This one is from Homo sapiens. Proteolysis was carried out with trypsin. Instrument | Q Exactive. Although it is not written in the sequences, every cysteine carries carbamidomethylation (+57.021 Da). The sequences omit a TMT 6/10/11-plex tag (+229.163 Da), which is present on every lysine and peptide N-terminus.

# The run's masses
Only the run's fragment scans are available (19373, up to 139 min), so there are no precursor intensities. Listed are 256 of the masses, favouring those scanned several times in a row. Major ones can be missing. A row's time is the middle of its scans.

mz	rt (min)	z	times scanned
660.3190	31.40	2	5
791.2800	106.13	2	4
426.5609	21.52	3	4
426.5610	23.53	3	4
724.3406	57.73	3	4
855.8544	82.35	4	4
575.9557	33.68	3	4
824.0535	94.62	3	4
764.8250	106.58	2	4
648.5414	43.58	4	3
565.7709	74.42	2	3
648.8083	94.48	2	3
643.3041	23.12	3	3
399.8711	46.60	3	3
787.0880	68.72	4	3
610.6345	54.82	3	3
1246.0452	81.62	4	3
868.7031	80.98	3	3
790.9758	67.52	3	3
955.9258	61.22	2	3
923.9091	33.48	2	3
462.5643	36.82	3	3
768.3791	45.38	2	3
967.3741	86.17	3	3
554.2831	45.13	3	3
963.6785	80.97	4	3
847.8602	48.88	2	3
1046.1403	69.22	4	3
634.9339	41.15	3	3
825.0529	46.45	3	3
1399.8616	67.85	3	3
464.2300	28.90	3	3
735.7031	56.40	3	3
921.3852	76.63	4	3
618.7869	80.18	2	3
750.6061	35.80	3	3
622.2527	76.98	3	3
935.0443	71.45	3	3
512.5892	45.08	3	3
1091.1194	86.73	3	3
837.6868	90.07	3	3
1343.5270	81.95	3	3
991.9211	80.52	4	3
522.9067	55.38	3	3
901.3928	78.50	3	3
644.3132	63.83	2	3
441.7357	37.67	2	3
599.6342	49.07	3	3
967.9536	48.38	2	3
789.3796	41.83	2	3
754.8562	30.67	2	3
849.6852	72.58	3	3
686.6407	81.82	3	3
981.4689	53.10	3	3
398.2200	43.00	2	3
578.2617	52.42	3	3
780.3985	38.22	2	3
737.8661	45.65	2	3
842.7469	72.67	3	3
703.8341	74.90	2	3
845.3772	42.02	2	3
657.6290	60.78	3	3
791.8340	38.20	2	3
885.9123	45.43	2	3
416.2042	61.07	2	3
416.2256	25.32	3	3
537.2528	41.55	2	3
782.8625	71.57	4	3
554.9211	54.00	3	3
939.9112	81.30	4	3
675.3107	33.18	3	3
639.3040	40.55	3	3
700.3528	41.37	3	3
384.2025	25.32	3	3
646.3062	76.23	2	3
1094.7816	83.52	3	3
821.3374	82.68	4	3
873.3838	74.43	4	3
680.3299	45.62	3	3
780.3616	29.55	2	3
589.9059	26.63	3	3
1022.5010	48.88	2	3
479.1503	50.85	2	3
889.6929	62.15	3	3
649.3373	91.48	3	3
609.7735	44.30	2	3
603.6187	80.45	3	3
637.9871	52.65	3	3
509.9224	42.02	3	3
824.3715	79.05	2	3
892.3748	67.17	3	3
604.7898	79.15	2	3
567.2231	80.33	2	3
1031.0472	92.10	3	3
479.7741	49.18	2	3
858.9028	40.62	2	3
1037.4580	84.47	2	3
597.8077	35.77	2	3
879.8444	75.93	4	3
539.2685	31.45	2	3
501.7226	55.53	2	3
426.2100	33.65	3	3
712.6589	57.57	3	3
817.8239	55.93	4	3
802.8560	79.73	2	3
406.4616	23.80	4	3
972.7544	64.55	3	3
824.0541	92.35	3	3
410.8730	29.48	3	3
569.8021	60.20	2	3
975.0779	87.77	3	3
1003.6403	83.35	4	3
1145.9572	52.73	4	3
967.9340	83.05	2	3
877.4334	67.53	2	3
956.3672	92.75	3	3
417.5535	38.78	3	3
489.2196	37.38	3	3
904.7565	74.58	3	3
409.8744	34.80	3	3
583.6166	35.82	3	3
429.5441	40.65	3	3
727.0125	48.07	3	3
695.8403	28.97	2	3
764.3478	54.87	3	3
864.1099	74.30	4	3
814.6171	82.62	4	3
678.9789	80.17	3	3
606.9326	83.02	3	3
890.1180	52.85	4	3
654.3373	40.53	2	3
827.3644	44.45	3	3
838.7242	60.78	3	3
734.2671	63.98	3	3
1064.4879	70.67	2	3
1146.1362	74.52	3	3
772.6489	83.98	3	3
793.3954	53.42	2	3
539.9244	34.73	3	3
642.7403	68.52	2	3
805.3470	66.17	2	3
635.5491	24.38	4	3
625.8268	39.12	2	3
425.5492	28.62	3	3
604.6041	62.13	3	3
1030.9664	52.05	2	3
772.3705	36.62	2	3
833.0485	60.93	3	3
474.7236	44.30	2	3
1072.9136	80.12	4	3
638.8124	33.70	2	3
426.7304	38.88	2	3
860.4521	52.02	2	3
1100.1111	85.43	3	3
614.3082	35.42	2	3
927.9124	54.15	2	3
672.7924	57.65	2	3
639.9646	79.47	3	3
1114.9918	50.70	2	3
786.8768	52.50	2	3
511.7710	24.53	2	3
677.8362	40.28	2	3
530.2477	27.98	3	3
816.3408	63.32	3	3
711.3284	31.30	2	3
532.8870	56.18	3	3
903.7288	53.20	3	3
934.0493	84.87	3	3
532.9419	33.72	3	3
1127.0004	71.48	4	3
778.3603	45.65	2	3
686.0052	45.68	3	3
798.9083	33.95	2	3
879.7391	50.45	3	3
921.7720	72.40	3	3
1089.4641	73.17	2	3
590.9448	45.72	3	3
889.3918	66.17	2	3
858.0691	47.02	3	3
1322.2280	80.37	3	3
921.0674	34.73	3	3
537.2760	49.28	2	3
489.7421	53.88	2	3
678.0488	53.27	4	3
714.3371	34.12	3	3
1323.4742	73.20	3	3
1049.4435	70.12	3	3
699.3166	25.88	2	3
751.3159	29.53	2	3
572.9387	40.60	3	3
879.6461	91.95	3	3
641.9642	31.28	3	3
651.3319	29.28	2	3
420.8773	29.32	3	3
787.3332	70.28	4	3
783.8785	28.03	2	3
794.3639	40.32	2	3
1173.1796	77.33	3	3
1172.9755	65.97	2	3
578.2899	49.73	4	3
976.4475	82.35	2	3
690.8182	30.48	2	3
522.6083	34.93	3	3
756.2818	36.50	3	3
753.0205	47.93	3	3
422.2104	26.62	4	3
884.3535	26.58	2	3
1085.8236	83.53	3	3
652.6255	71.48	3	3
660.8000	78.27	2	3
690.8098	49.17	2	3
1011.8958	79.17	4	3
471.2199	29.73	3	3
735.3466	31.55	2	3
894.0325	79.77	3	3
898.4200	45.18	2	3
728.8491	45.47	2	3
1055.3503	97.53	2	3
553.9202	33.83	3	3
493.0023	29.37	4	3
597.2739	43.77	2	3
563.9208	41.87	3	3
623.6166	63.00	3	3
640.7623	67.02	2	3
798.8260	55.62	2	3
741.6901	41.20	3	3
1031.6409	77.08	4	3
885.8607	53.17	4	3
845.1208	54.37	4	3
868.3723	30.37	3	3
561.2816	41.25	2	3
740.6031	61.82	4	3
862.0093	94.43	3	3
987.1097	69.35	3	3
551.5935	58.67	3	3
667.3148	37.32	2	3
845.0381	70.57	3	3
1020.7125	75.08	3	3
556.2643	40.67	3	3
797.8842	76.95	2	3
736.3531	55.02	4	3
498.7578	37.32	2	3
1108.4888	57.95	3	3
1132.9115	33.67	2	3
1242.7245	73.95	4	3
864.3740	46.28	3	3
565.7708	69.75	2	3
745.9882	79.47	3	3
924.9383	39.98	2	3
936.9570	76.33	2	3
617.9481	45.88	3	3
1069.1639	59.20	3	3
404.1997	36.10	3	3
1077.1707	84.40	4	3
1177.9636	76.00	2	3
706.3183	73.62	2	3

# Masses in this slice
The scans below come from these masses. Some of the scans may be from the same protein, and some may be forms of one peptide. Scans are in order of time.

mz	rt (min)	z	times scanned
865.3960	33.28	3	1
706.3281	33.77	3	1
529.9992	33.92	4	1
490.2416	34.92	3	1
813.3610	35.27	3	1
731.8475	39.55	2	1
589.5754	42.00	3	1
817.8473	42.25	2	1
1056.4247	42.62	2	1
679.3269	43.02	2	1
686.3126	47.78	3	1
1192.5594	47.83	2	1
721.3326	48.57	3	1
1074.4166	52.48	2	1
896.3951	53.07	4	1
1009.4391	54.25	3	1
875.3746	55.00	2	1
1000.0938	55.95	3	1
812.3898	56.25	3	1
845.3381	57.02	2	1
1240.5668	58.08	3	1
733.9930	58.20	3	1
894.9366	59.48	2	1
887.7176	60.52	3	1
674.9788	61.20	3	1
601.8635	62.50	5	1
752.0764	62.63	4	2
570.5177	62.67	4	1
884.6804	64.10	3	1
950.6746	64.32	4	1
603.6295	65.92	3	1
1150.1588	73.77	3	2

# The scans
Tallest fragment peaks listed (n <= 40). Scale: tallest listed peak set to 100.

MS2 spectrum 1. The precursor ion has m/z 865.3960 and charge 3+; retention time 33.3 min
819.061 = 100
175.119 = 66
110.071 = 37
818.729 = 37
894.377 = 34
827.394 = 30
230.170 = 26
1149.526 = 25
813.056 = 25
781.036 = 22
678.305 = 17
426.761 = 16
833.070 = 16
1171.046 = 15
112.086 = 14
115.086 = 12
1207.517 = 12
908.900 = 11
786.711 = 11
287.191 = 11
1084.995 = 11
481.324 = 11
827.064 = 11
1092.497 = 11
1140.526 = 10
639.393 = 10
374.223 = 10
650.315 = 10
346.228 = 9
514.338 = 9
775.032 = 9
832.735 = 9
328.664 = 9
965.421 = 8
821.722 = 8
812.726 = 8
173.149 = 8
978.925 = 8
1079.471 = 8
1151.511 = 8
Annotated peaks: H immonium 110.07; R-NH3 immonium 112.09; y1 175.12; cleaved tag 230.17; b1 287.19; a2 346.23; b2 374.22; a5 650.32; b5 678.31; parent-H3PO4³⁺ 832.74; parent-H3PO4³⁺ 13C 833.07; b7 894.38; b8 965.42; b12 1207.52
Possible sequences: {"GSSGCSEAGGAGHEEGRAS[Phospho]PLRR": "90%"}
From: (E3-independent) E2 ubiquitin-conjugating enzyme (UBE2O, Q9C0C9)

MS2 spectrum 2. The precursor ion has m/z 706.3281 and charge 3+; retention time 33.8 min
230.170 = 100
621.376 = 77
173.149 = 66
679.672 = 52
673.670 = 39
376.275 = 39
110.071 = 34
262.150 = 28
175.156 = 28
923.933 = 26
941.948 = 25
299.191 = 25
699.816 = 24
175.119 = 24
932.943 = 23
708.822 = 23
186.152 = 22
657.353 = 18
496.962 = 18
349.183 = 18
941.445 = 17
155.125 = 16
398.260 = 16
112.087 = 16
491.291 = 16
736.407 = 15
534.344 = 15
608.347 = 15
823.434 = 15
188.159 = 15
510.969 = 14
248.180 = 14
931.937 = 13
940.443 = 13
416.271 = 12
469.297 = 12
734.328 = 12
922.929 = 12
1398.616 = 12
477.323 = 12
Annotated peaks: H immonium 110.07; R-NH3 immonium 112.09; cleaved tag 230.17; y1 376.28; b2-H3PO4 398.26; y2 477.32; y3 534.34; y4 621.38; parent-H3PO4³⁺ 673.67; b10-H3PO4²⁺ 699.82; y11-NH3²⁺ 734.33; y5 736.41; y6 823.43; b10-H3PO4 1398.62
Possible sequences: {"S[Phospho]VHREESCSDSGTK": "90%", "SVHREES[Phospho]CSDSGTK": "10%"}
The fragments leave the site open.
From: Calmodulin-regulated spectrin-associated protein 1 (CAMSAP1, Q5T5Y3)

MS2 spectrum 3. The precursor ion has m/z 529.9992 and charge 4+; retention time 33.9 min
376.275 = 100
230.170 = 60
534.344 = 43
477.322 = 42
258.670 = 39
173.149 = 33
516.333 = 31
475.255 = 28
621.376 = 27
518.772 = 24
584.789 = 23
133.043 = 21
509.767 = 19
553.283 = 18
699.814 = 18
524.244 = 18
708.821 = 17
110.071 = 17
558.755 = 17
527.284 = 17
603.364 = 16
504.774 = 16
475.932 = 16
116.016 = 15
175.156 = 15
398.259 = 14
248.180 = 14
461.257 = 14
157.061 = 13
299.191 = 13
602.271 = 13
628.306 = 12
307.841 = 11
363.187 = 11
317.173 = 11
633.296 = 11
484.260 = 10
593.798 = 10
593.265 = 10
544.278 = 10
Same neutral mass as scan 2, at another charge and at about the same time. Shared peaks include that scan's y1, y2, y3 and y4.
Annotated peaks: H immonium 110.07; C(cam) immonium 133.04; cleaved tag 230.17; y3-H2O²⁺ 258.67; y1 376.28; b2-H3PO4 398.26; b6-H3PO4²⁺ 475.26; y2 477.32; y3-H2O 516.33; b7-H3PO4²⁺ 518.77; b6²⁺ 524.24; y3 534.34; b7-H2O²⁺ 558.76; y4-H2O 603.36; y4 621.38; b3 633.30; b10-H3PO4²⁺ 699.81
Possible sequences: {"S[Phospho]VHREESCSDSGTK": "99%"}
From: Calmodulin-regulated spectrin-associated protein 1 (CAMSAP1, Q5T5Y3)

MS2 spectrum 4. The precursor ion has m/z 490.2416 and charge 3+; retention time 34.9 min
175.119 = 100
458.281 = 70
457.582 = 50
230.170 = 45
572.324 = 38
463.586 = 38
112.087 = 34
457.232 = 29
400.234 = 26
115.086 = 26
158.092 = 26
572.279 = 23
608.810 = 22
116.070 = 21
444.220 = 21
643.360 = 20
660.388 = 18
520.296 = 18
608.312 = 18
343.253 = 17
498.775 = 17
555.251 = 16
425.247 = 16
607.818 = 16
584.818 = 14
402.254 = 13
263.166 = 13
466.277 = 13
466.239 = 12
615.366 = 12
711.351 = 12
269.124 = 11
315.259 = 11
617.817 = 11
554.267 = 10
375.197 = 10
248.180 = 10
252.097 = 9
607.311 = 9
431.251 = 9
Annotated peaks: R-NH3 immonium 112.09; y1-NH3 158.09; y1 175.12; cleaved tag 230.17; a1 315.26; b1 343.25; y3 375.20; b5²⁺ 400.23; y4-H3PO4 444.22; y8-H3PO4²⁺ 457.23; parent-H3PO4³⁺ 457.58; b2 458.28; b7-H3PO4²⁺ 498.78; y5-H3PO4 572.28; b3 572.32; a4 615.37; b4 643.36
Possible sequences: {"LDNARQS[Phospho]AER": "99%"}
From: Prelamin-A/C (LMNA, P02545)

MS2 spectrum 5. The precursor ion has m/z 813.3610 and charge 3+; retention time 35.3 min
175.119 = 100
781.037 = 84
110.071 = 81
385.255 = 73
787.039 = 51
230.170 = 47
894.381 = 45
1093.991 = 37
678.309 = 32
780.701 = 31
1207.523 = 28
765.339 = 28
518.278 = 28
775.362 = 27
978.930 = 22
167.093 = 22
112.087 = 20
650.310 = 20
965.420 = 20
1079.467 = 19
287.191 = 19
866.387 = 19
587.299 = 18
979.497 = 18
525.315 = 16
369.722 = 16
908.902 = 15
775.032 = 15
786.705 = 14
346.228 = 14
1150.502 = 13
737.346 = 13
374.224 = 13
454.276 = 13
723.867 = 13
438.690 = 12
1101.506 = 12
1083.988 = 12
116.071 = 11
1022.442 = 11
Compared with scan 1, this peptide measures about 156.11 Da lighter. The peaks in common include that scan's b1, b2, b5, b7, b8, b12 and y1.
Annotated peaks: H immonium 110.07; R-NH3 immonium 112.09; y1 175.12; cleaved tag 230.17; b1 287.19; a2 346.23; y7-H3PO4²⁺ 369.72; b2 374.22; y3 385.26; y4-H3PO4 454.28; b4 518.28; y5-H3PO4 525.32; a5 650.31; b5 678.31; y15-H3PO4²⁺ 723.87; a6 737.35; b6 765.34; parent-H3PO4³⁺ 780.70; parent-H3PO4³⁺ 13C 781.04; a7 866.39; b7 894.38; b8 965.42; b9 1022.44; b10 1079.47; b11 1150.50; b12 1207.52
Possible sequences: {"GSSGCSEAGGAGHEEGRAS[Phospho]PLR": "99%"}
From: (E3-independent) E2 ubiquitin-conjugating enzyme (UBE2O, Q9C0C9)

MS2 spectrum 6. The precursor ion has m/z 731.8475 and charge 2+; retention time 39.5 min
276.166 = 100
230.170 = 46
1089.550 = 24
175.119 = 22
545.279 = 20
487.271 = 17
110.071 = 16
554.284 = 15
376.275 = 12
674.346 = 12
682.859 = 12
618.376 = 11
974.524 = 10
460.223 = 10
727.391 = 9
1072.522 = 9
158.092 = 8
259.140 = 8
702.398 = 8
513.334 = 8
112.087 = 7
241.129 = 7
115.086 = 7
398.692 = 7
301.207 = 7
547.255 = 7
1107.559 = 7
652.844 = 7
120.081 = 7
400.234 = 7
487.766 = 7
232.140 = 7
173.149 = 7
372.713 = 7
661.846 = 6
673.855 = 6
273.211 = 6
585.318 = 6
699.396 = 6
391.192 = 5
Annotated peaks: R-NH3 immonium 112.09; F immonium 120.08; y1-NH3 158.09; y1 175.12; cleaved tag 230.17; y2-NH3 259.14; a1 273.21; y2 276.17; b1 301.21; b5²⁺ 372.71; y3 391.19; b3 487.27; b7-H3PO4²⁺ 487.77; b8-H3PO4²⁺ 545.28; parent-H3PO4²⁺ 682.86; b5-NH3 727.39; b7-H3PO4 974.52; b8-H3PO4 1089.55
Possible sequences: {"AGETRFT[Phospho]DTR": "98%"}
From: Elongation factor 2 (EEF2, P13639)

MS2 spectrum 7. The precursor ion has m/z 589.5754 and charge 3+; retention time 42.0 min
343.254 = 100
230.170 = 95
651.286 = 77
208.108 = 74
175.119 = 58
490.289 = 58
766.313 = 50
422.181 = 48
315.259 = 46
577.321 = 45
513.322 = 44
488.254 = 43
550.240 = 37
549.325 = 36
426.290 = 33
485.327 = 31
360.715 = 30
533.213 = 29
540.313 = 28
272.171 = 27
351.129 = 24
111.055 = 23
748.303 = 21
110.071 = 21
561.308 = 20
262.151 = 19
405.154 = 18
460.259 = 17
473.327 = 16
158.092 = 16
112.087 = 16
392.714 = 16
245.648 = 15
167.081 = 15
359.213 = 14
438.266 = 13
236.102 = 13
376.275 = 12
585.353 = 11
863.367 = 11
Annotated peaks: R-NH3 immonium 112.09; y1-NH3 158.09; y1 175.12; cleaved tag 230.17; y2 262.15; a1 315.26; b1 343.25; y3-NH3 405.15; y3 422.18; b2-CH4SO 426.29; b2 490.29; b3-CH4SO 513.32; y4-NH3 533.21; a3 549.33; y4 550.24; b3 577.32; y5 651.29; y6-H2O 748.30; y6 766.31; y7 863.37
Possible sequences: {"IM[Oxidation]SCS[Phospho]PDTQCSR": "98%"}
From: (E3-independent) E2 ubiquitin-conjugating enzyme (UBE2O, Q9C0C9)

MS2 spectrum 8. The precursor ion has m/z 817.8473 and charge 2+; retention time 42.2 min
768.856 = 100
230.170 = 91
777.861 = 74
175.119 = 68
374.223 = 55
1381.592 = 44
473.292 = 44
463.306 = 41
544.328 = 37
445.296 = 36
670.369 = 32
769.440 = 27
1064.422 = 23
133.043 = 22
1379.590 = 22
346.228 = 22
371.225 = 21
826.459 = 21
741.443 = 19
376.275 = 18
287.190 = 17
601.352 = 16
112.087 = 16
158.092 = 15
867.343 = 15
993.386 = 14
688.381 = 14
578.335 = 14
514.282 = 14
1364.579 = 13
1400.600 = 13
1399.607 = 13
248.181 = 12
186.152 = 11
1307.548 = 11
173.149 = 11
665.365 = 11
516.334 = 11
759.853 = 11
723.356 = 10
Annotated peaks: R-NH3 immonium 112.09; C(cam) immonium 133.04; y1-NH3 158.09; y1 175.12; cleaved tag 230.17; b1 287.19; a2 346.23; b2 374.22; a3 445.30; b3 473.29; a4 516.33; b4 544.33; b5 601.35; b6-H3PO4 670.37; parent-H3PO4²⁺ 768.86; b7-H3PO4 769.44; b8-H3PO4 826.46; y7 867.34; y9-H3PO4 993.39; y10-H3PO4 1064.42
Possible sequences: {"GSVAGS[Phospho]VGCCSER": "90%", "GSVAGSVGCCS[Phospho]ER": "10%"}
The fragments leave the site open.
From: Desmocollin-2 (DSC2, Q02487)

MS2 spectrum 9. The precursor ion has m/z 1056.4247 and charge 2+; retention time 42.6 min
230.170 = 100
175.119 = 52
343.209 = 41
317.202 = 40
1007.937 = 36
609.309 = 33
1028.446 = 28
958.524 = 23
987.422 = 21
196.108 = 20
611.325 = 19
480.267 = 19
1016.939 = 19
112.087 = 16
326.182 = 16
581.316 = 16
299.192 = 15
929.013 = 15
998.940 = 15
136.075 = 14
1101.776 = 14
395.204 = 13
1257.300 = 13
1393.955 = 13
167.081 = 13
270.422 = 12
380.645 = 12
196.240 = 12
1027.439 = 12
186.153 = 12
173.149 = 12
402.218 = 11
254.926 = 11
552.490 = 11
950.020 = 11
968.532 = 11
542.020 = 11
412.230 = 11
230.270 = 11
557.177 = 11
Annotated peaks: R-NH3 immonium 112.09; Y immonium 136.08; y1 175.12; cleaved tag 230.17; b1 317.20; y3-NH3 326.18; y3 343.21; y4-H3PO4 412.23; b2 480.27; a3 581.32; b3 609.31; y7-H3PO4 611.33; y10-H3PO4 987.42; b7 1027.44
Possible sequences: {"SYESSEDCSEAAGS[Phospho]PAR": "99%"}
From: RNA demethylase ALKBH5 (ALKBH5, Q6P6C2)

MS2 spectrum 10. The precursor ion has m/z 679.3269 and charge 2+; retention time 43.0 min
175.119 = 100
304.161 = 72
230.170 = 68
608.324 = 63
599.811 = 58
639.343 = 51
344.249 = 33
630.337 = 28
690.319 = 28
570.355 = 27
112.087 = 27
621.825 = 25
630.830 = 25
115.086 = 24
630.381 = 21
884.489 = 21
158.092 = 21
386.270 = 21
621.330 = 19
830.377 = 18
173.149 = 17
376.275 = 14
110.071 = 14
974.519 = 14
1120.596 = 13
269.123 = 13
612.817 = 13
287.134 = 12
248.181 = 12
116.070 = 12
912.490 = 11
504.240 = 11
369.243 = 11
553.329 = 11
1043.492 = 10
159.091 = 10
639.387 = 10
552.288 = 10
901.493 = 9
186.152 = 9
Annotated peaks: R-NH3 immonium 112.09; y1-NH3 158.09; W immonium 159.09; y1 175.12; cleaved tag 230.17; y2-NH3 287.13; y2 304.16; b1 386.27; y4 504.24; b3-H3PO4 570.36; parent-H3PO4²⁺ 630.34; y5 690.32
Possible sequences: {"RTT[Phospho]WAEER": "75%", "RT[Phospho]TWAEER": "20%"}
The fragments leave the site open.
From: Protein LSM14 homolog B (LSM14B, Q9BX40)

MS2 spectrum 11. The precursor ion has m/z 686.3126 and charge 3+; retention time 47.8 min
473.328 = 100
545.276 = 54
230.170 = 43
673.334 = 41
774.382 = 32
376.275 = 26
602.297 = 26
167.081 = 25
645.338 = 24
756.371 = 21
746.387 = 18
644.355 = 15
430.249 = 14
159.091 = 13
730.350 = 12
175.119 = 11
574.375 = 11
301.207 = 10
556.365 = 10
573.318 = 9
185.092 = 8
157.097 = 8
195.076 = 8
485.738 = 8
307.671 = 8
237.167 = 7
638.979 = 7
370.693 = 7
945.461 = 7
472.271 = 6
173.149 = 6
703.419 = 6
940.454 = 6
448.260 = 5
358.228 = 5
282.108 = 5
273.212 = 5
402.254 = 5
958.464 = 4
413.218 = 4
Annotated peaks: W immonium 159.09; y1 175.12; cleaved tag 230.17; y5²⁺ 307.67; b1 358.23; b2 472.27; b3 573.32; b4 644.36; b6 945.46
Possible sequences: {"QNTAWDTETS[Phospho]PRGER": "65%", "QNTAWDT[Phospho]ETSPRGER": "15%", "QNTAWDTET[Phospho]SPRGER": "10%"}
The fragments leave the site open.
From: Trinucleotide repeat-containing gene 6A protein (TNRC6A, Q8NDV7)

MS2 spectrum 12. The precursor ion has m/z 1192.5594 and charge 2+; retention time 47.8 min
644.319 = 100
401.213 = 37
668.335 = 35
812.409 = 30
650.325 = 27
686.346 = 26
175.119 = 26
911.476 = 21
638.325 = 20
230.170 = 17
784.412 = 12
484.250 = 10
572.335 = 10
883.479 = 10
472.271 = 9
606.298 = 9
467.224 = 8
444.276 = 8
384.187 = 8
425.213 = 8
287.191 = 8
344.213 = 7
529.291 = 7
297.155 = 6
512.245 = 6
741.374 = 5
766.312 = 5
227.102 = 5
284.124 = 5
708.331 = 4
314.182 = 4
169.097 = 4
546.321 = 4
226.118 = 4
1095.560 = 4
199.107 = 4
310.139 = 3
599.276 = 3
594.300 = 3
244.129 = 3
Annotated peaks: int PA 169.10; y1 175.12; int PE-CO 199.11; int QP 226.12; int PE 227.10; cleaved tag 230.17; int DPA 284.12; b1 287.19; int PAQ 297.16; b2 344.21; y3-NH3 384.19; y3 401.21; int PAQQ 425.21; a3 444.28; b3 472.27; y4-H3PO4 484.25; b4 529.29; b5 644.32; y6-H3PO4 668.34; b6 741.37; y6 766.31; a7 784.41; b7 812.41; a8 883.48; b8 911.48
Possible sequences: {"GGQGDPAVPAQQPADPST[Phospho]PER": "98%"}
From: Zinc finger protein 185 (ZNF185, O15231)

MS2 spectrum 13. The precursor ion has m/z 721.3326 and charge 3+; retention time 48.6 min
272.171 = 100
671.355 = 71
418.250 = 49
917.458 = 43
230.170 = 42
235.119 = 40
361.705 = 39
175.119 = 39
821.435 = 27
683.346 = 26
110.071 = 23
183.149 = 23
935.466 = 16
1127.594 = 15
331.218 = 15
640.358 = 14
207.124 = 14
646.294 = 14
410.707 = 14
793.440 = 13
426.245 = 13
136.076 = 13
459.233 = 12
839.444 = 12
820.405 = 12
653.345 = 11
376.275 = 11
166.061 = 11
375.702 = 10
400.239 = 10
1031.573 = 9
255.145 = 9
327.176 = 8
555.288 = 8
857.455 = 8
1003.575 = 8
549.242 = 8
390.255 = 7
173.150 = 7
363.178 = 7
Annotated peaks: H immonium 110.07; y1 175.12; int PH-CO 207.12; cleaved tag 230.17; int PH 235.12; y2-NH3 255.15; y2 272.17; b1 331.22; int PHQ 363.18; a2 390.26; b2-H2O 400.24; y7-H3PO4²⁺ 410.71; b2 418.25; y4-H3PO4 426.25; y8-H3PO4²⁺ 459.23; y5-H3PO4 555.29; b5-H3PO4 671.36; y6-H3PO4 683.35; y7-H3PO4 820.41; b7-H3PO4 839.44; y8-H3PO4 917.46; y10-H3PO4 1127.59
Possible sequences: {"TSPSS[Phospho]PAPLPHQEAT[Phospho]PR": "75%", "TSPS[Phospho]SPAPLPHQEAT[Phospho]PR": "25%"}
The fragments leave the site open.
From: Anion exchange protein 2 (SLC4A2, P04920)

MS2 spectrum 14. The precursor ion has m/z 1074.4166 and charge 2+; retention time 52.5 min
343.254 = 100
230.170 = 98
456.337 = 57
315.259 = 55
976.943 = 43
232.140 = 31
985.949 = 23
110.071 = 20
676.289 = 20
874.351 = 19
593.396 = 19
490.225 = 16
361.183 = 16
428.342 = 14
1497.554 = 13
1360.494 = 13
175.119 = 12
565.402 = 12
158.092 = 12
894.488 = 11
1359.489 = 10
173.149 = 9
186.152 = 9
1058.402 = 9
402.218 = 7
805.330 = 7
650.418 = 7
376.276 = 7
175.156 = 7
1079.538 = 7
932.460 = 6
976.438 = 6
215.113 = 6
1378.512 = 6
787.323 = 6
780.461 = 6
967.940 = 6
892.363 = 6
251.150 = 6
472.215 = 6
Annotated peaks: H immonium 110.07; y1-NH3 158.09; y1 175.12; y2-NH3 215.11; cleaved tag 230.17; y2 232.14; int IH 251.15; a1 315.26; b1 343.25; y3 361.18; a2 428.34; b2 456.34; y4-H2O 472.22; y4 490.23; a3 565.40; b3 593.40; b4 650.42; y6 676.29; y7-H2O 787.32; y7 805.33; y8-H3PO4 874.35; b6 894.49
Possible sequences: {"LIHGEDS[Phospho]DS[Phospho]EGEEEGR": "90%"}
From: (E3-independent) E2 ubiquitin-conjugating enzyme (UBE2O, Q9C0C9)

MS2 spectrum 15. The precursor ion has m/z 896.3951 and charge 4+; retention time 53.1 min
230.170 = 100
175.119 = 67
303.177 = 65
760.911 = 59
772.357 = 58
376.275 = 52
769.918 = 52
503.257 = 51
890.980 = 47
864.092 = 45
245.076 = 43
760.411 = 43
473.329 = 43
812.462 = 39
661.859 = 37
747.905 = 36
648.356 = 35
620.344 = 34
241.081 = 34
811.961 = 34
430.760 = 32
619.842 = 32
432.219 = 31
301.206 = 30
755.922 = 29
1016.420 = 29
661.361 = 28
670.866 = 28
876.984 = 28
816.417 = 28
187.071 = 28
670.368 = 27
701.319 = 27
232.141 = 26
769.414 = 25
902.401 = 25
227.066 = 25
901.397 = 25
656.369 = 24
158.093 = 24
Annotated peaks: y1-NH3 158.09; y1 175.12; int GE 187.07; int ED-H2O 227.07; cleaved tag 230.17; int ED 245.08; y3 303.18; y4 432.22; y5 503.26; b10²⁺ 619.84; b10²⁺ 13C 620.34; b11-H2O²⁺ 661.36; b11-NH3²⁺ 661.86; b11²⁺ 670.37; b11²⁺ 13C 670.87; y7-H3PO4 701.32; b13-H2O²⁺ 760.41; b13-H2O²⁺ 13C 760.91; b13²⁺ 769.41; b13²⁺ 13C 769.92; y8-H3PO4 772.36; y9-H3PO4 901.40; y9-H3PO4 13C 902.40; y10-H3PO4 1016.42
Possible sequences: {"RRPGASPTGETPTIEEGEEDEDEAS[Phospho]EAEGAR picked at isotope +1": "90%"}
From: Anion exchange protein 2 (SLC4A2, P04920)

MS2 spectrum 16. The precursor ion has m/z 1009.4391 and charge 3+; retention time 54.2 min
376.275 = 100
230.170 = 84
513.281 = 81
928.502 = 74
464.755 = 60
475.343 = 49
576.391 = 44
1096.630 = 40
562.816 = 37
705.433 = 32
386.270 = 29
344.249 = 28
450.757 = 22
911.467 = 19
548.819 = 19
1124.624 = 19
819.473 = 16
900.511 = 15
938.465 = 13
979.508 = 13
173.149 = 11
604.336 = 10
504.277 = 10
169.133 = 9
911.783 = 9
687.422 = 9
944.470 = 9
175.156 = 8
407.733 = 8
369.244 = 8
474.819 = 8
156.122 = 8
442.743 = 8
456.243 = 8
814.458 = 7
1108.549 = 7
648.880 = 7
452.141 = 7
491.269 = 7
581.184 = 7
Annotated peaks: cleaved tag 230.17; y1 376.28; b1 386.27; b5²⁺ 407.73; b6-NH3²⁺ 456.24; b6²⁺ 464.76; y2 475.34; b7-H2O²⁺ 504.28; b7²⁺ 513.28; b8²⁺ 562.82; y3 576.39; b9-H3PO4²⁺ 604.34; y4-H2O 687.42; y4 705.43; b5 814.46; y5 819.47; a6 900.51; b6 928.50; y6 979.51; a8 1096.63; y7 1108.55; b8 1124.62
Possible sequences: {"RPTETNPVT[Phospho]SNS[Phospho]DEECNETVK picked at isotope +1": "35%", "RPTETNPVT[Phospho]S[Phospho]N[Deamidated]SDEECNETVK": "25%", "RPTETNPVT[Phospho]S[Phospho]NSDEECNETVK picked at isotope +1": "20%", "RPTETNPVTS[Phospho]NS[Phospho]DEECNETVK picked at isotope +1": "15%"}
From: Transcriptional regulator ATRX (ATRX, P46100)

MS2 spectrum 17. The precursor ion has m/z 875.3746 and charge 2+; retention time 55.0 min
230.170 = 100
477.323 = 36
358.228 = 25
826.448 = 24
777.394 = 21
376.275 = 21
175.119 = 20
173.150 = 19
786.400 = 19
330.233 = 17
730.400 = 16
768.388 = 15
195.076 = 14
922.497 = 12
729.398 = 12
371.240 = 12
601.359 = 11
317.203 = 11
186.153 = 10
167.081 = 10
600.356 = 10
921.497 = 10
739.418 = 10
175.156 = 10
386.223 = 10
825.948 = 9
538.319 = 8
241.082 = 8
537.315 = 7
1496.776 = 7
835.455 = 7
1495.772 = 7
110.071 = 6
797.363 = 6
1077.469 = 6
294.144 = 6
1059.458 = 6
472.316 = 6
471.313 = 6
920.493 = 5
Annotated peaks: cleaved tag 230.17; b1 317.20; y1 376.28; b2-H3PO4 386.22; y2 477.32; y4 739.42
Possible sequences: {"SS[Phospho]TS[Phospho]GSDFDTK": "30%", "SS[Phospho]T[Phospho]SGSDFDTK": "25%", "SS[Phospho]TSGS[Phospho]DFDTK": "25%", "SST[Phospho]S[Phospho]GSDFDTK": "5%"}
The fragments leave the site open.
From: Transcriptional regulator ATRX (ATRX, P46100)

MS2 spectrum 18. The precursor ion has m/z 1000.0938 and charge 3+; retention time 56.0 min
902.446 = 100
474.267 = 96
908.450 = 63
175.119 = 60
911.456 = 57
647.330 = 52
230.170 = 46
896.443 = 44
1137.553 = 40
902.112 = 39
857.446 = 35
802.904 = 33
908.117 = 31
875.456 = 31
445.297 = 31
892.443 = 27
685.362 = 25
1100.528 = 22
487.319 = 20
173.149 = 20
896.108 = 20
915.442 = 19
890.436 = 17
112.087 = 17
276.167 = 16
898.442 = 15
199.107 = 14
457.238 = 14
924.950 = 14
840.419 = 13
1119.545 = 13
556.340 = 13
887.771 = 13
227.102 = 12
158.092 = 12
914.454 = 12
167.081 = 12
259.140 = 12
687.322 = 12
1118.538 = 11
Annotated peaks: R-NH3 immonium 112.09; y1-NH3 158.09; y1 175.12; int PT 199.11; int PE 227.10; cleaved tag 230.17; y2-NH3 259.14; y2 276.17; y4-NH3 457.24; y4 474.27; b2 487.32; b3-H2O 556.34; y12-H3PO4²⁺ 647.33; y7-H3PO4 685.36; y15-H3PO4²⁺ 802.90; b5-H2O 857.45; b5 875.46; y9-H3PO4 911.46; y11-H3PO4 1137.55
Possible sequences: {"TRSWDS[Phospho]SS[Phospho]PVDRPEPEAAS[Phospho]PTTR": "30%", "TRSWDSS[Phospho]S[Phospho]PVDRPEPEAAS[Phospho]PTTR": "20%", "TRS[Phospho]WDSSS[Phospho]PVDRPEPEAAS[Phospho]PTTR": "20%", "TRSWDS[Phospho]S[Phospho]SPVDRPEPEAAS[Phospho]PTTR": "5%"}
The fragments leave the site open.
From: Zinc finger C3HC-type protein 1 (ZC3HC1, Q86WB0), if the peptide is right

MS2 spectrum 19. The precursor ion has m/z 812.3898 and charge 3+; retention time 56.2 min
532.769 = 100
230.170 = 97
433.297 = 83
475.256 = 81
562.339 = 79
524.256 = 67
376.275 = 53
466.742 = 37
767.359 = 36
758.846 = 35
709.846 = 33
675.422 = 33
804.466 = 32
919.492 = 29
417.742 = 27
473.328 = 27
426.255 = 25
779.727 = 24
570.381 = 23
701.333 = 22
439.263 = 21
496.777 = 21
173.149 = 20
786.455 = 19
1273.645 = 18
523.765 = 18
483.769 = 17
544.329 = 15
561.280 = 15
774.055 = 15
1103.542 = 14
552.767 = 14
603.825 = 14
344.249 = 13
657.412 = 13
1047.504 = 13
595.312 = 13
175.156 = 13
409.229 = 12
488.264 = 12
Annotated peaks: cleaved tag 230.17; y1 376.28; b4-NH3²⁺ 409.23; b4²⁺ 417.74; y2 433.30; b5-NH3²⁺ 466.74; b5²⁺ 475.26; b6-H2O²⁺ 523.77; b6-NH3²⁺ 524.26; b6²⁺ 532.77; y3-H2O 544.33; b7-NH3²⁺ 552.77; b7²⁺ 561.28; y3 562.34; y4-H2O 657.41; y4 675.42; b10-H3PO4²⁺ 709.85; b11-H3PO4²⁺ 767.36; parent-H3PO4³⁺ 779.73; y5-H2O 786.46; y5 804.47; y6 919.49; b6-NH3 1047.50; b7-H2O 1103.54; y10-H3PO4 1273.65
Possible sequences: {"RRYEDDGIS[Phospho]DDEIEGK": "99%"}
From: Lysine-specific demethylase 2A (KDM2A, Q9Y2K7)

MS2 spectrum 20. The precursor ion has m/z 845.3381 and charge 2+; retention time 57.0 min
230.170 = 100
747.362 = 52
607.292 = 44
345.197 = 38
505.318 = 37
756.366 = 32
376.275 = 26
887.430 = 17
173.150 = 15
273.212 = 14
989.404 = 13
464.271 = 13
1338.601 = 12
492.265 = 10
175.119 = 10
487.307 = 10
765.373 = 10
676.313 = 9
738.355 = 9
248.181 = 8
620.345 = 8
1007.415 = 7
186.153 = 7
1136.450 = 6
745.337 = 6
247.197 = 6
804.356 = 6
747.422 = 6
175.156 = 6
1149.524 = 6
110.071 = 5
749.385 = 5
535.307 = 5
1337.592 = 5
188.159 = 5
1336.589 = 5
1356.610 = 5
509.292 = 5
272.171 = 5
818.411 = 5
Annotated peaks: cleaved tag 230.17; b1 345.20; y1 376.28; a2 464.27; y2-H2O 487.31; b2 492.27; y2 505.32; b3 607.29; y3 620.35; b4-H3PO4 676.31; y4 749.39; y5-H3PO4 818.41
Possible sequences: {"DFDS[Phospho]S[Phospho]EDEK": "99%"}
From: Transcriptional regulator ATRX (ATRX, P46100)

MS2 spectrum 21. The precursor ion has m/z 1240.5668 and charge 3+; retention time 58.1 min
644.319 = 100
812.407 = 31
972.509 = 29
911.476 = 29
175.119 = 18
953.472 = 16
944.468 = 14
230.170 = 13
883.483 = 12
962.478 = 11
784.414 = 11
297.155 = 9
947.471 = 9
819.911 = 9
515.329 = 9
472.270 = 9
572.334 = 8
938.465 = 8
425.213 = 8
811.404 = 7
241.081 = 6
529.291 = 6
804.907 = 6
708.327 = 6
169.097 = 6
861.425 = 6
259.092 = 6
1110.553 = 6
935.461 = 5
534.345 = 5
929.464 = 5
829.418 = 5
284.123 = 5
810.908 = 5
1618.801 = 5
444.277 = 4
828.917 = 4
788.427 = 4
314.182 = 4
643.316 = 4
Relative to scan 12, the neutral mass is about 1335.57 Da heavier. The peaks in common include scan 12's b3, b4, b5, b7, b8 and y1.
Annotated peaks: int PA 169.10; y1 175.12; cleaved tag 230.17; int DPA 284.12; int PAQ 297.16; int PAQQ 425.21; a3 444.28; b3 472.27; y4 515.33; b4 529.29; b5 644.32; a7 784.41; y7 788.43; b7 812.41; y15-H3PO4²⁺ 819.91; a8 883.48; b8 911.48; y9 972.51; b15 1618.80
Possible sequences: {"GGQGDPAVPAQQPADPST[Phospho]PERQSS[Phospho]PSGSEQLVR": "50%", "GGQGDPAVPAQQPADPS[Phospho]TPERQSS[Phospho]PSGSEQLVR": "15%", "GGQGDPAVPAQQPADPS[Phospho]T[Phospho]PERQSSPSGSEQLVR": "10%", "GGQGDPAVPAQQPADPST[Phospho]PERQS[Phospho]SPSGSEQLVR": "5%"}
The fragments leave the site open.
From: Zinc finger protein 185 (ZNF185, O15231)

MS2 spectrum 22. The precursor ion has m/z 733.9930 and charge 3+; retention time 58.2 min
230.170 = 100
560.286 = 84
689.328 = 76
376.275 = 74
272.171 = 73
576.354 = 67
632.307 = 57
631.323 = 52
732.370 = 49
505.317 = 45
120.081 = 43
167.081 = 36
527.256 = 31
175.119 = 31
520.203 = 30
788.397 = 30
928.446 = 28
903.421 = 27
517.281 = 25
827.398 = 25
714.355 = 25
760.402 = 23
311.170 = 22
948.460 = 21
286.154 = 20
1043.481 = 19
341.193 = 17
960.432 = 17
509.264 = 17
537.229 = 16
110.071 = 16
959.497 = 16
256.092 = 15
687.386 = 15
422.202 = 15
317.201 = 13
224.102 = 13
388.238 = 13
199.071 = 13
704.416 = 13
Annotated peaks: F immonium 120.08; cleaved tag 230.17; b1 317.20; y1 376.28; y2 505.32; b3 560.29; y3 576.35; b4 631.32; y4-NH3 687.39; y4 704.42; b5-H2O 714.36; b5 732.37; b7-H3PO4 948.46; y7-H3PO4 959.50
Possible sequences: {"SQDATFS[Phospho]PGS[Phospho]EQAEK": "99%"}
From: Zinc finger C3HC-type protein 1 (ZC3HC1, Q86WB0)

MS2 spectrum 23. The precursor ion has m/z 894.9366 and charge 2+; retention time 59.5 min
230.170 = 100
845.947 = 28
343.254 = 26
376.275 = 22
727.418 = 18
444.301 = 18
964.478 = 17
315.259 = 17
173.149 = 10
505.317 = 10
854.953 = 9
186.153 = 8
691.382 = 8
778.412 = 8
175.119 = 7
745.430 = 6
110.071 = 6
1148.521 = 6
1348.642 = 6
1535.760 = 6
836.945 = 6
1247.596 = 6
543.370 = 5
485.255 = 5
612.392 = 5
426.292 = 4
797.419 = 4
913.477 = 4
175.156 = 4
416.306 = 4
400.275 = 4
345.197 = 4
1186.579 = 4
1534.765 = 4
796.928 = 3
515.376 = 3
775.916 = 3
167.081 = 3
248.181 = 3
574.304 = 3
Annotated peaks: cleaved tag 230.17; a1 315.26; b1 343.25; y1 376.28; a2 416.31; b2-H2O 426.29; b2 444.30; y2 505.32; a3 515.38; b3 543.37; b4-H3PO4 612.39; y4 691.38; b5-H3PO4 727.42; y5 778.41; parent-H3PO4²⁺ 845.95; b7-H3PO4 913.48; y7 964.48; y9-H3PO4 1148.52; b10-H3PO4 1186.58; y10-H3PO4 1247.60; y11-H3PO4 1348.64
Possible sequences: {"LTVS[Phospho]DGESGEEK": "99%"}
From: Transcriptional regulator ATRX (ATRX, P46100)

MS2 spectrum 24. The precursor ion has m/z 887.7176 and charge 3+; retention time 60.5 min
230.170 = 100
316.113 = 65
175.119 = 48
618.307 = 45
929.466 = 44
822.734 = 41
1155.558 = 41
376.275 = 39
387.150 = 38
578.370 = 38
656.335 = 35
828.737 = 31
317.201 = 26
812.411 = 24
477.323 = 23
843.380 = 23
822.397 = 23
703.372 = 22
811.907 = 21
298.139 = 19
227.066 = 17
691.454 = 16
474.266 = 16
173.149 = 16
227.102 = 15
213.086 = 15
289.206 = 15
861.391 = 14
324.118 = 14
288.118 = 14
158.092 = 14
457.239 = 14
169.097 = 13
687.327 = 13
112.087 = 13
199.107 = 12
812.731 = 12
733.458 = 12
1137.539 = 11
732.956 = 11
Annotated peaks: R-NH3 immonium 112.09; y1-NH3 158.09; y1 175.12; cleaved tag 230.17; a1 289.21; int PEA 298.14; b1 317.20; y4-NH3 457.24; y4 474.27; b3 618.31; y12²⁺ 656.34; b4-H3PO4 687.33; y7 703.37; y15²⁺ 811.91; y15²⁺ 13C 812.41; y9 929.47; y11 1155.56
Possible sequences: {"SWDS[Phospho]SS[Phospho]PVDRPEPEAASPTTR": "45%", "SWDSS[Phospho]S[Phospho]PVDRPEPEAASPTTR": "40%", "SWDS[Phospho]S[Phospho]SPVDRPEPEAASPTTR": "15%"}
The fragments leave the site open.
From: Zinc finger C3HC-type protein 1 (ZC3HC1, Q86WB0)

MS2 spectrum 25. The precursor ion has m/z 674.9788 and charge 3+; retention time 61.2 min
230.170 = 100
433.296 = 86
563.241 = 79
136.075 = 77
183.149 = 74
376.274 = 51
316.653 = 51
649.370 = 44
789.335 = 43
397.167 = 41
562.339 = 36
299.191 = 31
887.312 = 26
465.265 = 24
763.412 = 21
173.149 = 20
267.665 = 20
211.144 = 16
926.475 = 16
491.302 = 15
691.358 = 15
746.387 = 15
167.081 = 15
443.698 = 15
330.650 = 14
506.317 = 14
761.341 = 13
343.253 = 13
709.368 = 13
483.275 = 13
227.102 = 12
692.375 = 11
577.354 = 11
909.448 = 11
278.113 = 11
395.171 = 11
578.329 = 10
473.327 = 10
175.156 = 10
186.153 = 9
Annotated peaks: Y immonium 136.08; int PI-CO 183.15; int PI 211.14; int PE 227.10; cleaved tag 230.17; int YN 278.11; y1 376.27; b1 397.17; y2 433.30; y3 562.34; b3-H3PO4 563.24; y4 649.37; y5-NH3 746.39; y5 763.41; b5-H3PO4 789.34; b5 887.31; y6-NH3 909.45; y6 926.48
Possible sequences: {"S[Phospho]PS[Phospho]PEPIYNSEGK": "99%"}
From: Splicing factor 1 (SF1, Q15637)

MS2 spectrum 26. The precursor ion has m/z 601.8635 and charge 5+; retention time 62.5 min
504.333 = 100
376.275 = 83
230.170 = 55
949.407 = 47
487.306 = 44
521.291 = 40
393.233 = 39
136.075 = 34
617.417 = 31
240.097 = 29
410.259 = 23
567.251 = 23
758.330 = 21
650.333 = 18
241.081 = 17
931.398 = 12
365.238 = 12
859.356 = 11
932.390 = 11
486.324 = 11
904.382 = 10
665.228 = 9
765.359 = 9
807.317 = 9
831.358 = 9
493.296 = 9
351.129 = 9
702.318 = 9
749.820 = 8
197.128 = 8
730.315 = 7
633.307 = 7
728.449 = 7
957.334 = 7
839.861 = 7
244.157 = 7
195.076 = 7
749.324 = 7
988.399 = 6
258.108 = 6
Annotated peaks: Y immonium 136.08; cleaved tag 230.17; int QE-H2O 240.10; y2-NH3²⁺ 244.16; int QE 258.11; a1 365.24; y1 376.28; b1 393.23; y2-H2O 486.32; y2-NH3 487.31; a2 493.30; y2 504.33; b2 521.29; y3 617.42; b3-NH3 633.31; b3 650.33; int PERS[Phospho]D 665.23; y4-NH3 728.45; b4 765.36; b11-H3PO4²⁺ 807.32; b6-H3PO4 949.41
Possible sequences: {"YQEDS[Phospho]DPERS[Phospho]DYEEQQLQK": "90%", "YQEDS[Phospho]DPERSDY[Phospho]EEQQLQK": "5%"}
The fragments leave the site open.
From: RNA demethylase ALKBH5 (ALKBH5, Q6P6C2)

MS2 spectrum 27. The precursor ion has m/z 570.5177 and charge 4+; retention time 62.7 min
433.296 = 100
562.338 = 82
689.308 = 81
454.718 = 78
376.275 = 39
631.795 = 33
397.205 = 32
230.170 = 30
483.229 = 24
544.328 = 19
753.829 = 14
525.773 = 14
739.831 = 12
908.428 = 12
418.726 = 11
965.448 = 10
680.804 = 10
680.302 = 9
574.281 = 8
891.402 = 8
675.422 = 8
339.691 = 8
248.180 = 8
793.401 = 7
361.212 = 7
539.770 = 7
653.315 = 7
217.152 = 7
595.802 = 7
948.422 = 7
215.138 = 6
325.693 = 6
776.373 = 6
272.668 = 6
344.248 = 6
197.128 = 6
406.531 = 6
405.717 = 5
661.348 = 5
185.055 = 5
Relative to scan 19, the neutral mass is about 156.11 Da lighter. Shared peaks include scan 19's y1, y2, y3 and y4. Shifted by that mass, divided by the ion's charge: scan 19's b4²⁺ to 339.69 (b3²⁺ here), b5²⁺ to 397.21 (b4²⁺ here), b6²⁺ to 454.72 (b5²⁺ here), b7²⁺ to 483.23 (b6²⁺ here).
Annotated peaks: y2²⁺ 217.15; cleaved tag 230.17; y3-H2O²⁺ 272.67; b3²⁺ 339.69; y1 376.28; b4²⁺ 397.21; y2 433.30; b5²⁺ 454.72; b6²⁺ 483.23; b7²⁺ 539.77; y3-H2O 544.33; y3 562.34; b8-H3PO4²⁺ 574.28; b9-H3PO4²⁺ 631.80; b3-NH3 661.35; y4 675.42; b10-H3PO4²⁺ 689.31; b11-H3PO4²⁺ 753.83; b4-NH3 776.37; b4 793.40; b5-NH3 891.40; b5 908.43; b6-NH3 948.42; b6 965.45
Possible sequences: {"RYEDDGIS[Phospho]DDEIEGK": "99%"}
From: Lysine-specific demethylase 2A (KDM2A, Q9Y2K7)

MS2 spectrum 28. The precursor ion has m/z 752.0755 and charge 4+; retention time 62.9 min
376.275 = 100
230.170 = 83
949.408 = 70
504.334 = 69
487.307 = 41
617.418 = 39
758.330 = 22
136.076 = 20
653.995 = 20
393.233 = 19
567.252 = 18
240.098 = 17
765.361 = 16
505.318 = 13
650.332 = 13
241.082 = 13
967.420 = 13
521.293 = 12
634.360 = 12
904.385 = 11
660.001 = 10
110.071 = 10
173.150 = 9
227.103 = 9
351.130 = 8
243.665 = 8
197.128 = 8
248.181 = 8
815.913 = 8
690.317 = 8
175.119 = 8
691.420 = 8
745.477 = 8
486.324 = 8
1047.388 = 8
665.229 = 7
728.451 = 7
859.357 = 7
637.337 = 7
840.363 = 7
Annotated peaks: Y immonium 136.08; int PE 227.10; cleaved tag 230.17; y1 376.28; b1 393.23; y2-H2O 486.32; y2-NH3 487.31; y2 504.33; b2 521.29; y3 617.42; b3 650.33; int PERS[Phospho]D 665.23; y4-NH3 728.45; y4 745.48; b4 765.36; b6-H3PO4 949.41; b6 1047.39
Possible sequences: {"YQEDS[Phospho]DPERS[Phospho]DYEEQQLQK": "40%", "YQEDSDPERS[Phospho]DY[Phospho]EEQQLQK": "30%", "YQEDS[Phospho]DPERSDY[Phospho]EEQQLQK": "25%"}
The fragments leave the site open.
From: RNA demethylase ALKBH5 (ALKBH5, Q6P6C2)

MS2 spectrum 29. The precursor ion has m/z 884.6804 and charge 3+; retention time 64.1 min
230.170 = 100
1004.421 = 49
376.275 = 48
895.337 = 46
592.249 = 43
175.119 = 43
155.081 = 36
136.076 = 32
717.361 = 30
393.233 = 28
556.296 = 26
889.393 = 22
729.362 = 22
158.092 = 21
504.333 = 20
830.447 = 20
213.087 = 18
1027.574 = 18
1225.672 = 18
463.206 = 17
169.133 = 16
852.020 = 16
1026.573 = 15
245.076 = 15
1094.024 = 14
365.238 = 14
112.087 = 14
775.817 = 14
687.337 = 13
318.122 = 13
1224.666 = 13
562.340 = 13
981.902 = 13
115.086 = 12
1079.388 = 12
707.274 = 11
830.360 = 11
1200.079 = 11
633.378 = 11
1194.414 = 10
Annotated peaks: R-NH3 immonium 112.09; Y immonium 136.08; y1-NH3 158.09; y1 175.12; cleaved tag 230.17; int DE 245.08; y2-NH3 318.12; a1 365.24; b1 393.23; y3 463.21; b2 556.30; y4 592.25; b3 687.34; y5 707.27; y13-H3PO4²⁺ 775.82; b12-H3PO4²⁺ 830.36; parent-H3PO4³⁺ 852.02; b5 889.39; y7 895.34; b15-H3PO4²⁺ 981.90; b6 1004.42; y9-H3PO4 1079.39; y10-H3PO4 1194.41
Possible sequences: {"YYMSDDISRDS[Phospho]DGMDEQCR": "85%", "YYMSDDIS[Phospho]RDSDGMDEQCR": "10%"}
The fragments leave the site open.
From: Transcriptional regulator ATRX (ATRX, P46100)

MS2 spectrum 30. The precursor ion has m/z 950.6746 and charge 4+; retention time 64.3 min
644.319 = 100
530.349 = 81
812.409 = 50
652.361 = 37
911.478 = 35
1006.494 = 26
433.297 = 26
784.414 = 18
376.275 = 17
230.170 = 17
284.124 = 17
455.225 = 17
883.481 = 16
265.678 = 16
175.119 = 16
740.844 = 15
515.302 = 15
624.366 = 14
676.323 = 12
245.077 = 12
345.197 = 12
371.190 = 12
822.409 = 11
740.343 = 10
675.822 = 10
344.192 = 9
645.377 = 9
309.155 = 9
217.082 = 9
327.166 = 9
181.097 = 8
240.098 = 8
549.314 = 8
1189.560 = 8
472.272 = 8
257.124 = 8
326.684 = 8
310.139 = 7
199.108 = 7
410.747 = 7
Annotated peaks: y1 175.12; cleaved tag 230.17; int DPA 284.12; int EQL 371.19; b3 472.27; b5 644.32; a7 784.41; b7 812.41; a8 883.48; b8 911.48
Possible sequences: {"GGQGDPAVPAQQPADPST[Phospho]PERQSS[Phospho]PSGS[Phospho]EQLVR": "5%", "GGQGDPAVPAQQPADPSTPERQS[Phospho]S[Phospho]PSGS[Phospho]EQLVR": "5%", "GGQGDPAVPAQQPADPSTPERQSS[Phospho]PS[Phospho]GS[Phospho]EQLVR": "5%", "GGQGDPAVPAQQPADPST[Phospho]PERQSS[Phospho]PS[Phospho]GSEQLVR": "5%"}
The fragments leave the site open.
From: Zinc finger protein 185 (ZNF185, O15231), if the peptide is right

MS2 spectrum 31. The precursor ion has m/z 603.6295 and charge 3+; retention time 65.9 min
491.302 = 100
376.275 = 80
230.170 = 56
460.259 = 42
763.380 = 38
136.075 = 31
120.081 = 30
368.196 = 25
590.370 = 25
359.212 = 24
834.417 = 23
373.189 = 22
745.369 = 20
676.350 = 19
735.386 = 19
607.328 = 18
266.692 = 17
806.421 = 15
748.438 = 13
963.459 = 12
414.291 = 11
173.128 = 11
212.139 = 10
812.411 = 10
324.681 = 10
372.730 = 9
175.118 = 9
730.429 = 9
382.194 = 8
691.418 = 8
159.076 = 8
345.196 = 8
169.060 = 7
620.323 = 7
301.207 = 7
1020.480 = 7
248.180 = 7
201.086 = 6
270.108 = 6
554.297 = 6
Annotated peaks: F immonium 120.08; int SA 159.08; int AE 201.09; cleaved tag 230.17; b1 359.21; y1 376.28; b2 460.26; y2 491.30; y3 590.37; b3 607.33; b4-H3PO4 676.35; y4 691.42; y5-H2O 730.43; y5 748.44; b5-H3PO4 763.38; b6-H3PO4 834.42; b7-H3PO4 963.46; b8-H3PO4 1020.48
Possible sequences: {"ETFS[Phospho]SAEGTVDK": "60%", "ETFSS[Phospho]AEGTVDK": "40%"}
The fragments leave the site open.
From: Transcriptional regulator ATRX (ATRX, P46100)

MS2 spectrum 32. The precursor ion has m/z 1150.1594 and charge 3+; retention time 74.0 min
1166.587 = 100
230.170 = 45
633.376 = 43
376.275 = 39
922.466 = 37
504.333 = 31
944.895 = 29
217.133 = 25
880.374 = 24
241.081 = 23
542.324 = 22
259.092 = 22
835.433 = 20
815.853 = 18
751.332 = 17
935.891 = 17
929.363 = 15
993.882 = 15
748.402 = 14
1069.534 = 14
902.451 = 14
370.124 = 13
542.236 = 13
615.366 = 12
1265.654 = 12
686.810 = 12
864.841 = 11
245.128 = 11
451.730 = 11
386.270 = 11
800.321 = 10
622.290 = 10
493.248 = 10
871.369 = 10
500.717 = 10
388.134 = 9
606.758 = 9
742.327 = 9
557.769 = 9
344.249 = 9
Annotated peaks: int PF-CO 217.13; cleaved tag 230.17; int EE-H2O 241.08; int PF 245.13; int EE 259.09; int EEE-H2O 370.12; y1 376.28; b1 386.27; int EEE 388.13; b7-H3PO4²⁺ 451.73; b7²⁺ 500.72; y2 504.33; b8-H3PO4²⁺ 542.24; b3-H3PO4 542.32; b9-H3PO4²⁺ 606.76; y3-H2O 615.37; b3-H2O 622.29; y3 633.38; y4 748.40; b12-H3PO4²⁺ 800.32; y5 835.43; b13-H3PO4²⁺ 864.84; b7-H3PO4 902.45; y6 922.47; b14-H3PO4²⁺ 929.36; b15-H3PO4²⁺ 993.88; y7 1069.53; y8 1166.59; y9 1265.65
Possible sequences: {"RSS[Phospho]TSGDT[Phospho]EEEEEEEVVPFSSDEQK": "55%", "RS[Phospho]STSGDT[Phospho]EEEEEEEVVPFSSDEQK": "30%", "RSSTS[Phospho]GDT[Phospho]EEEEEEEVVPFSSDEQK": "10%", "RSST[Phospho]SGDT[Phospho]EEEEEEEVVPFSSDEQK": "5%"}
The fragments leave the site open.
From: Zinc finger protein 185 (ZNF185, O15231)

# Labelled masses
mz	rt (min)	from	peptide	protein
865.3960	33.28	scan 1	GSSGCSEAGGAGHEEGRAS[Phospho]PLRR	UBE2O
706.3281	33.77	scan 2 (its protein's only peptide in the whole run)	S[Phospho]VHREESCSDSGTK (site uncertain)	CAMSAP1 (rests on one peptide)
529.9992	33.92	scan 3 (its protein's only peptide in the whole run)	S[Phospho]VHREESCSDSGTK	CAMSAP1 (rests on one peptide)
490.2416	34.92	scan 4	LDNARQS[Phospho]AER	LMNA
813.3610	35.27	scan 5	GSSGCSEAGGAGHEEGRAS[Phospho]PLR	UBE2O
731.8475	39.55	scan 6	AGETRFT[Phospho]DTR	EEF2
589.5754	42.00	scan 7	IM[Oxidation]SCS[Phospho]PDTQCSR	UBE2O
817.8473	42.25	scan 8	GSVAGS[Phospho]VGCCSER (site uncertain)	DSC2
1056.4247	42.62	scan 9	SYESSEDCSEAAGS[Phospho]PAR	ALKBH5
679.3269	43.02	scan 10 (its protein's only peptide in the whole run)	RTT[Phospho]WAEER (site uncertain)	LSM14B (rests on one peptide)
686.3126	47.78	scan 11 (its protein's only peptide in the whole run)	QNTAWDTETS[Phospho]PRGER (site uncertain)	TNRC6A (rests on one peptide)
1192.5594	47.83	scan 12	GGQGDPAVPAQQPADPST[Phospho]PER	ZNF185
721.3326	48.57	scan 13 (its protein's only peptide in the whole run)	TSPSS[Phospho]PAPLPHQEAT[Phospho]PR (site uncertain)	SLC4A2 (rests on one peptide)
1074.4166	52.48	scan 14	LIHGEDS[Phospho]DS[Phospho]EGEEEGR	UBE2O
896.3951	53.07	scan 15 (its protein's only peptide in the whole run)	RRPGASPTGETPTIEEGEEDEDEAS[Phospho]EAEGAR picked at isotope +1	SLC4A2 (rests on one peptide)
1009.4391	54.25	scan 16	RPTETNPVT[Phospho]SNS[Phospho]DEECNETVK picked at isotope +1 (modification uncertain)	ATRX
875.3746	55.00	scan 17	SS[Phospho]TS[Phospho]GSDFDTK (site uncertain)	ATRX
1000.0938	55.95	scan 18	TRSWDS[Phospho]SS[Phospho]PVDRPEPEAAS[Phospho]PTTR (only a guess)	ZC3HC1, if the peptide is right
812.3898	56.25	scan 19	RRYEDDGIS[Phospho]DDEIEGK	KDM2A
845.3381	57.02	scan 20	DFDS[Phospho]S[Phospho]EDEK	ATRX
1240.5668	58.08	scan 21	GGQGDPAVPAQQPADPST[Phospho]PERQSS[Phospho]PSGSEQLVR (site uncertain)	ZNF185
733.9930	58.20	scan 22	SQDATFS[Phospho]PGS[Phospho]EQAEK	ZC3HC1
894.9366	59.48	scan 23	LTVS[Phospho]DGESGEEK	ATRX
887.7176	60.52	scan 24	SWDS[Phospho]SS[Phospho]PVDRPEPEAASPTTR (site uncertain)	ZC3HC1
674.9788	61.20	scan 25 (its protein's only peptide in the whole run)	S[Phospho]PS[Phospho]PEPIYNSEGK	SF1 (rests on one peptide)
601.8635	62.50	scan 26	YQEDS[Phospho]DPERS[Phospho]DYEEQQLQK (site uncertain)	ALKBH5
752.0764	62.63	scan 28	YQEDS[Phospho]DPERS[Phospho]DYEEQQLQK (site uncertain)	ALKBH5
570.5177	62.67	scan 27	RYEDDGIS[Phospho]DDEIEGK	KDM2A
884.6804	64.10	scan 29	YYMSDDISRDS[Phospho]DGMDEQCR (site uncertain)	ATRX
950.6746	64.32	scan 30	GGQGDPAVPAQQPADPST[Phospho]PERQSS[Phospho]PSGS[Phospho]EQLVR (only a guess)	ZNF185, if the peptide is right
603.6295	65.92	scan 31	ETFS[Phospho]SAEGTVDK (site uncertain)	ATRX
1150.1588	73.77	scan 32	RSS[Phospho]TSGDT[Phospho]EEEEEEEVVPFSSDEQK (site uncertain)	ZNF185

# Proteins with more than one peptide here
- Scans 1, 5, 7 and 14: 4 peptides of (E3-independent) E2 ubiquitin-conjugating enzyme (UBE2O, Q9C0C9). These scans cover residues 81-119 and 397-408 of its 1292 residues.
- Scans 9, 26 and 28: 2 peptides of RNA demethylase ALKBH5 (ALKBH5, Q6P6C2). These scans cover residues 60-78 and 371-387 of its 394 residues.
- Scans 12, 21 and 32: 3 peptides of Zinc finger protein 185 (ZNF185, O15231). These scans cover residues 151-175 and 430-462 of its 689 residues. Scan 30 may belong here too.
- Scans 13 and 15: 2 peptides of Anion exchange protein 2 (SLC4A2, P04920). These scans cover residues 108-138 and 169-185 of its 1241 residues.
- Scans 16, 17, 20, 23, 29 and 31: 6 peptides of Transcriptional regulator ATRX (ATRX, P46100). These scans cover residues 203-221, 666-686, 783-793, 846-854, 886-897 and 1345-1356 of its 2492 residues.
- Scans 19 and 27: 2 peptides of Lysine-specific demethylase 2A (KDM2A, Q9Y2K7). These scans cover residues 20-35 of its 1162 residues.
- Scans 22 and 24: 2 peptides of Zinc finger C3HC-type protein 1 (ZC3HC1, Q86WB0). These scans cover residues 329-343 and 354-374 of its 502 residues. Scan 18 may belong here too.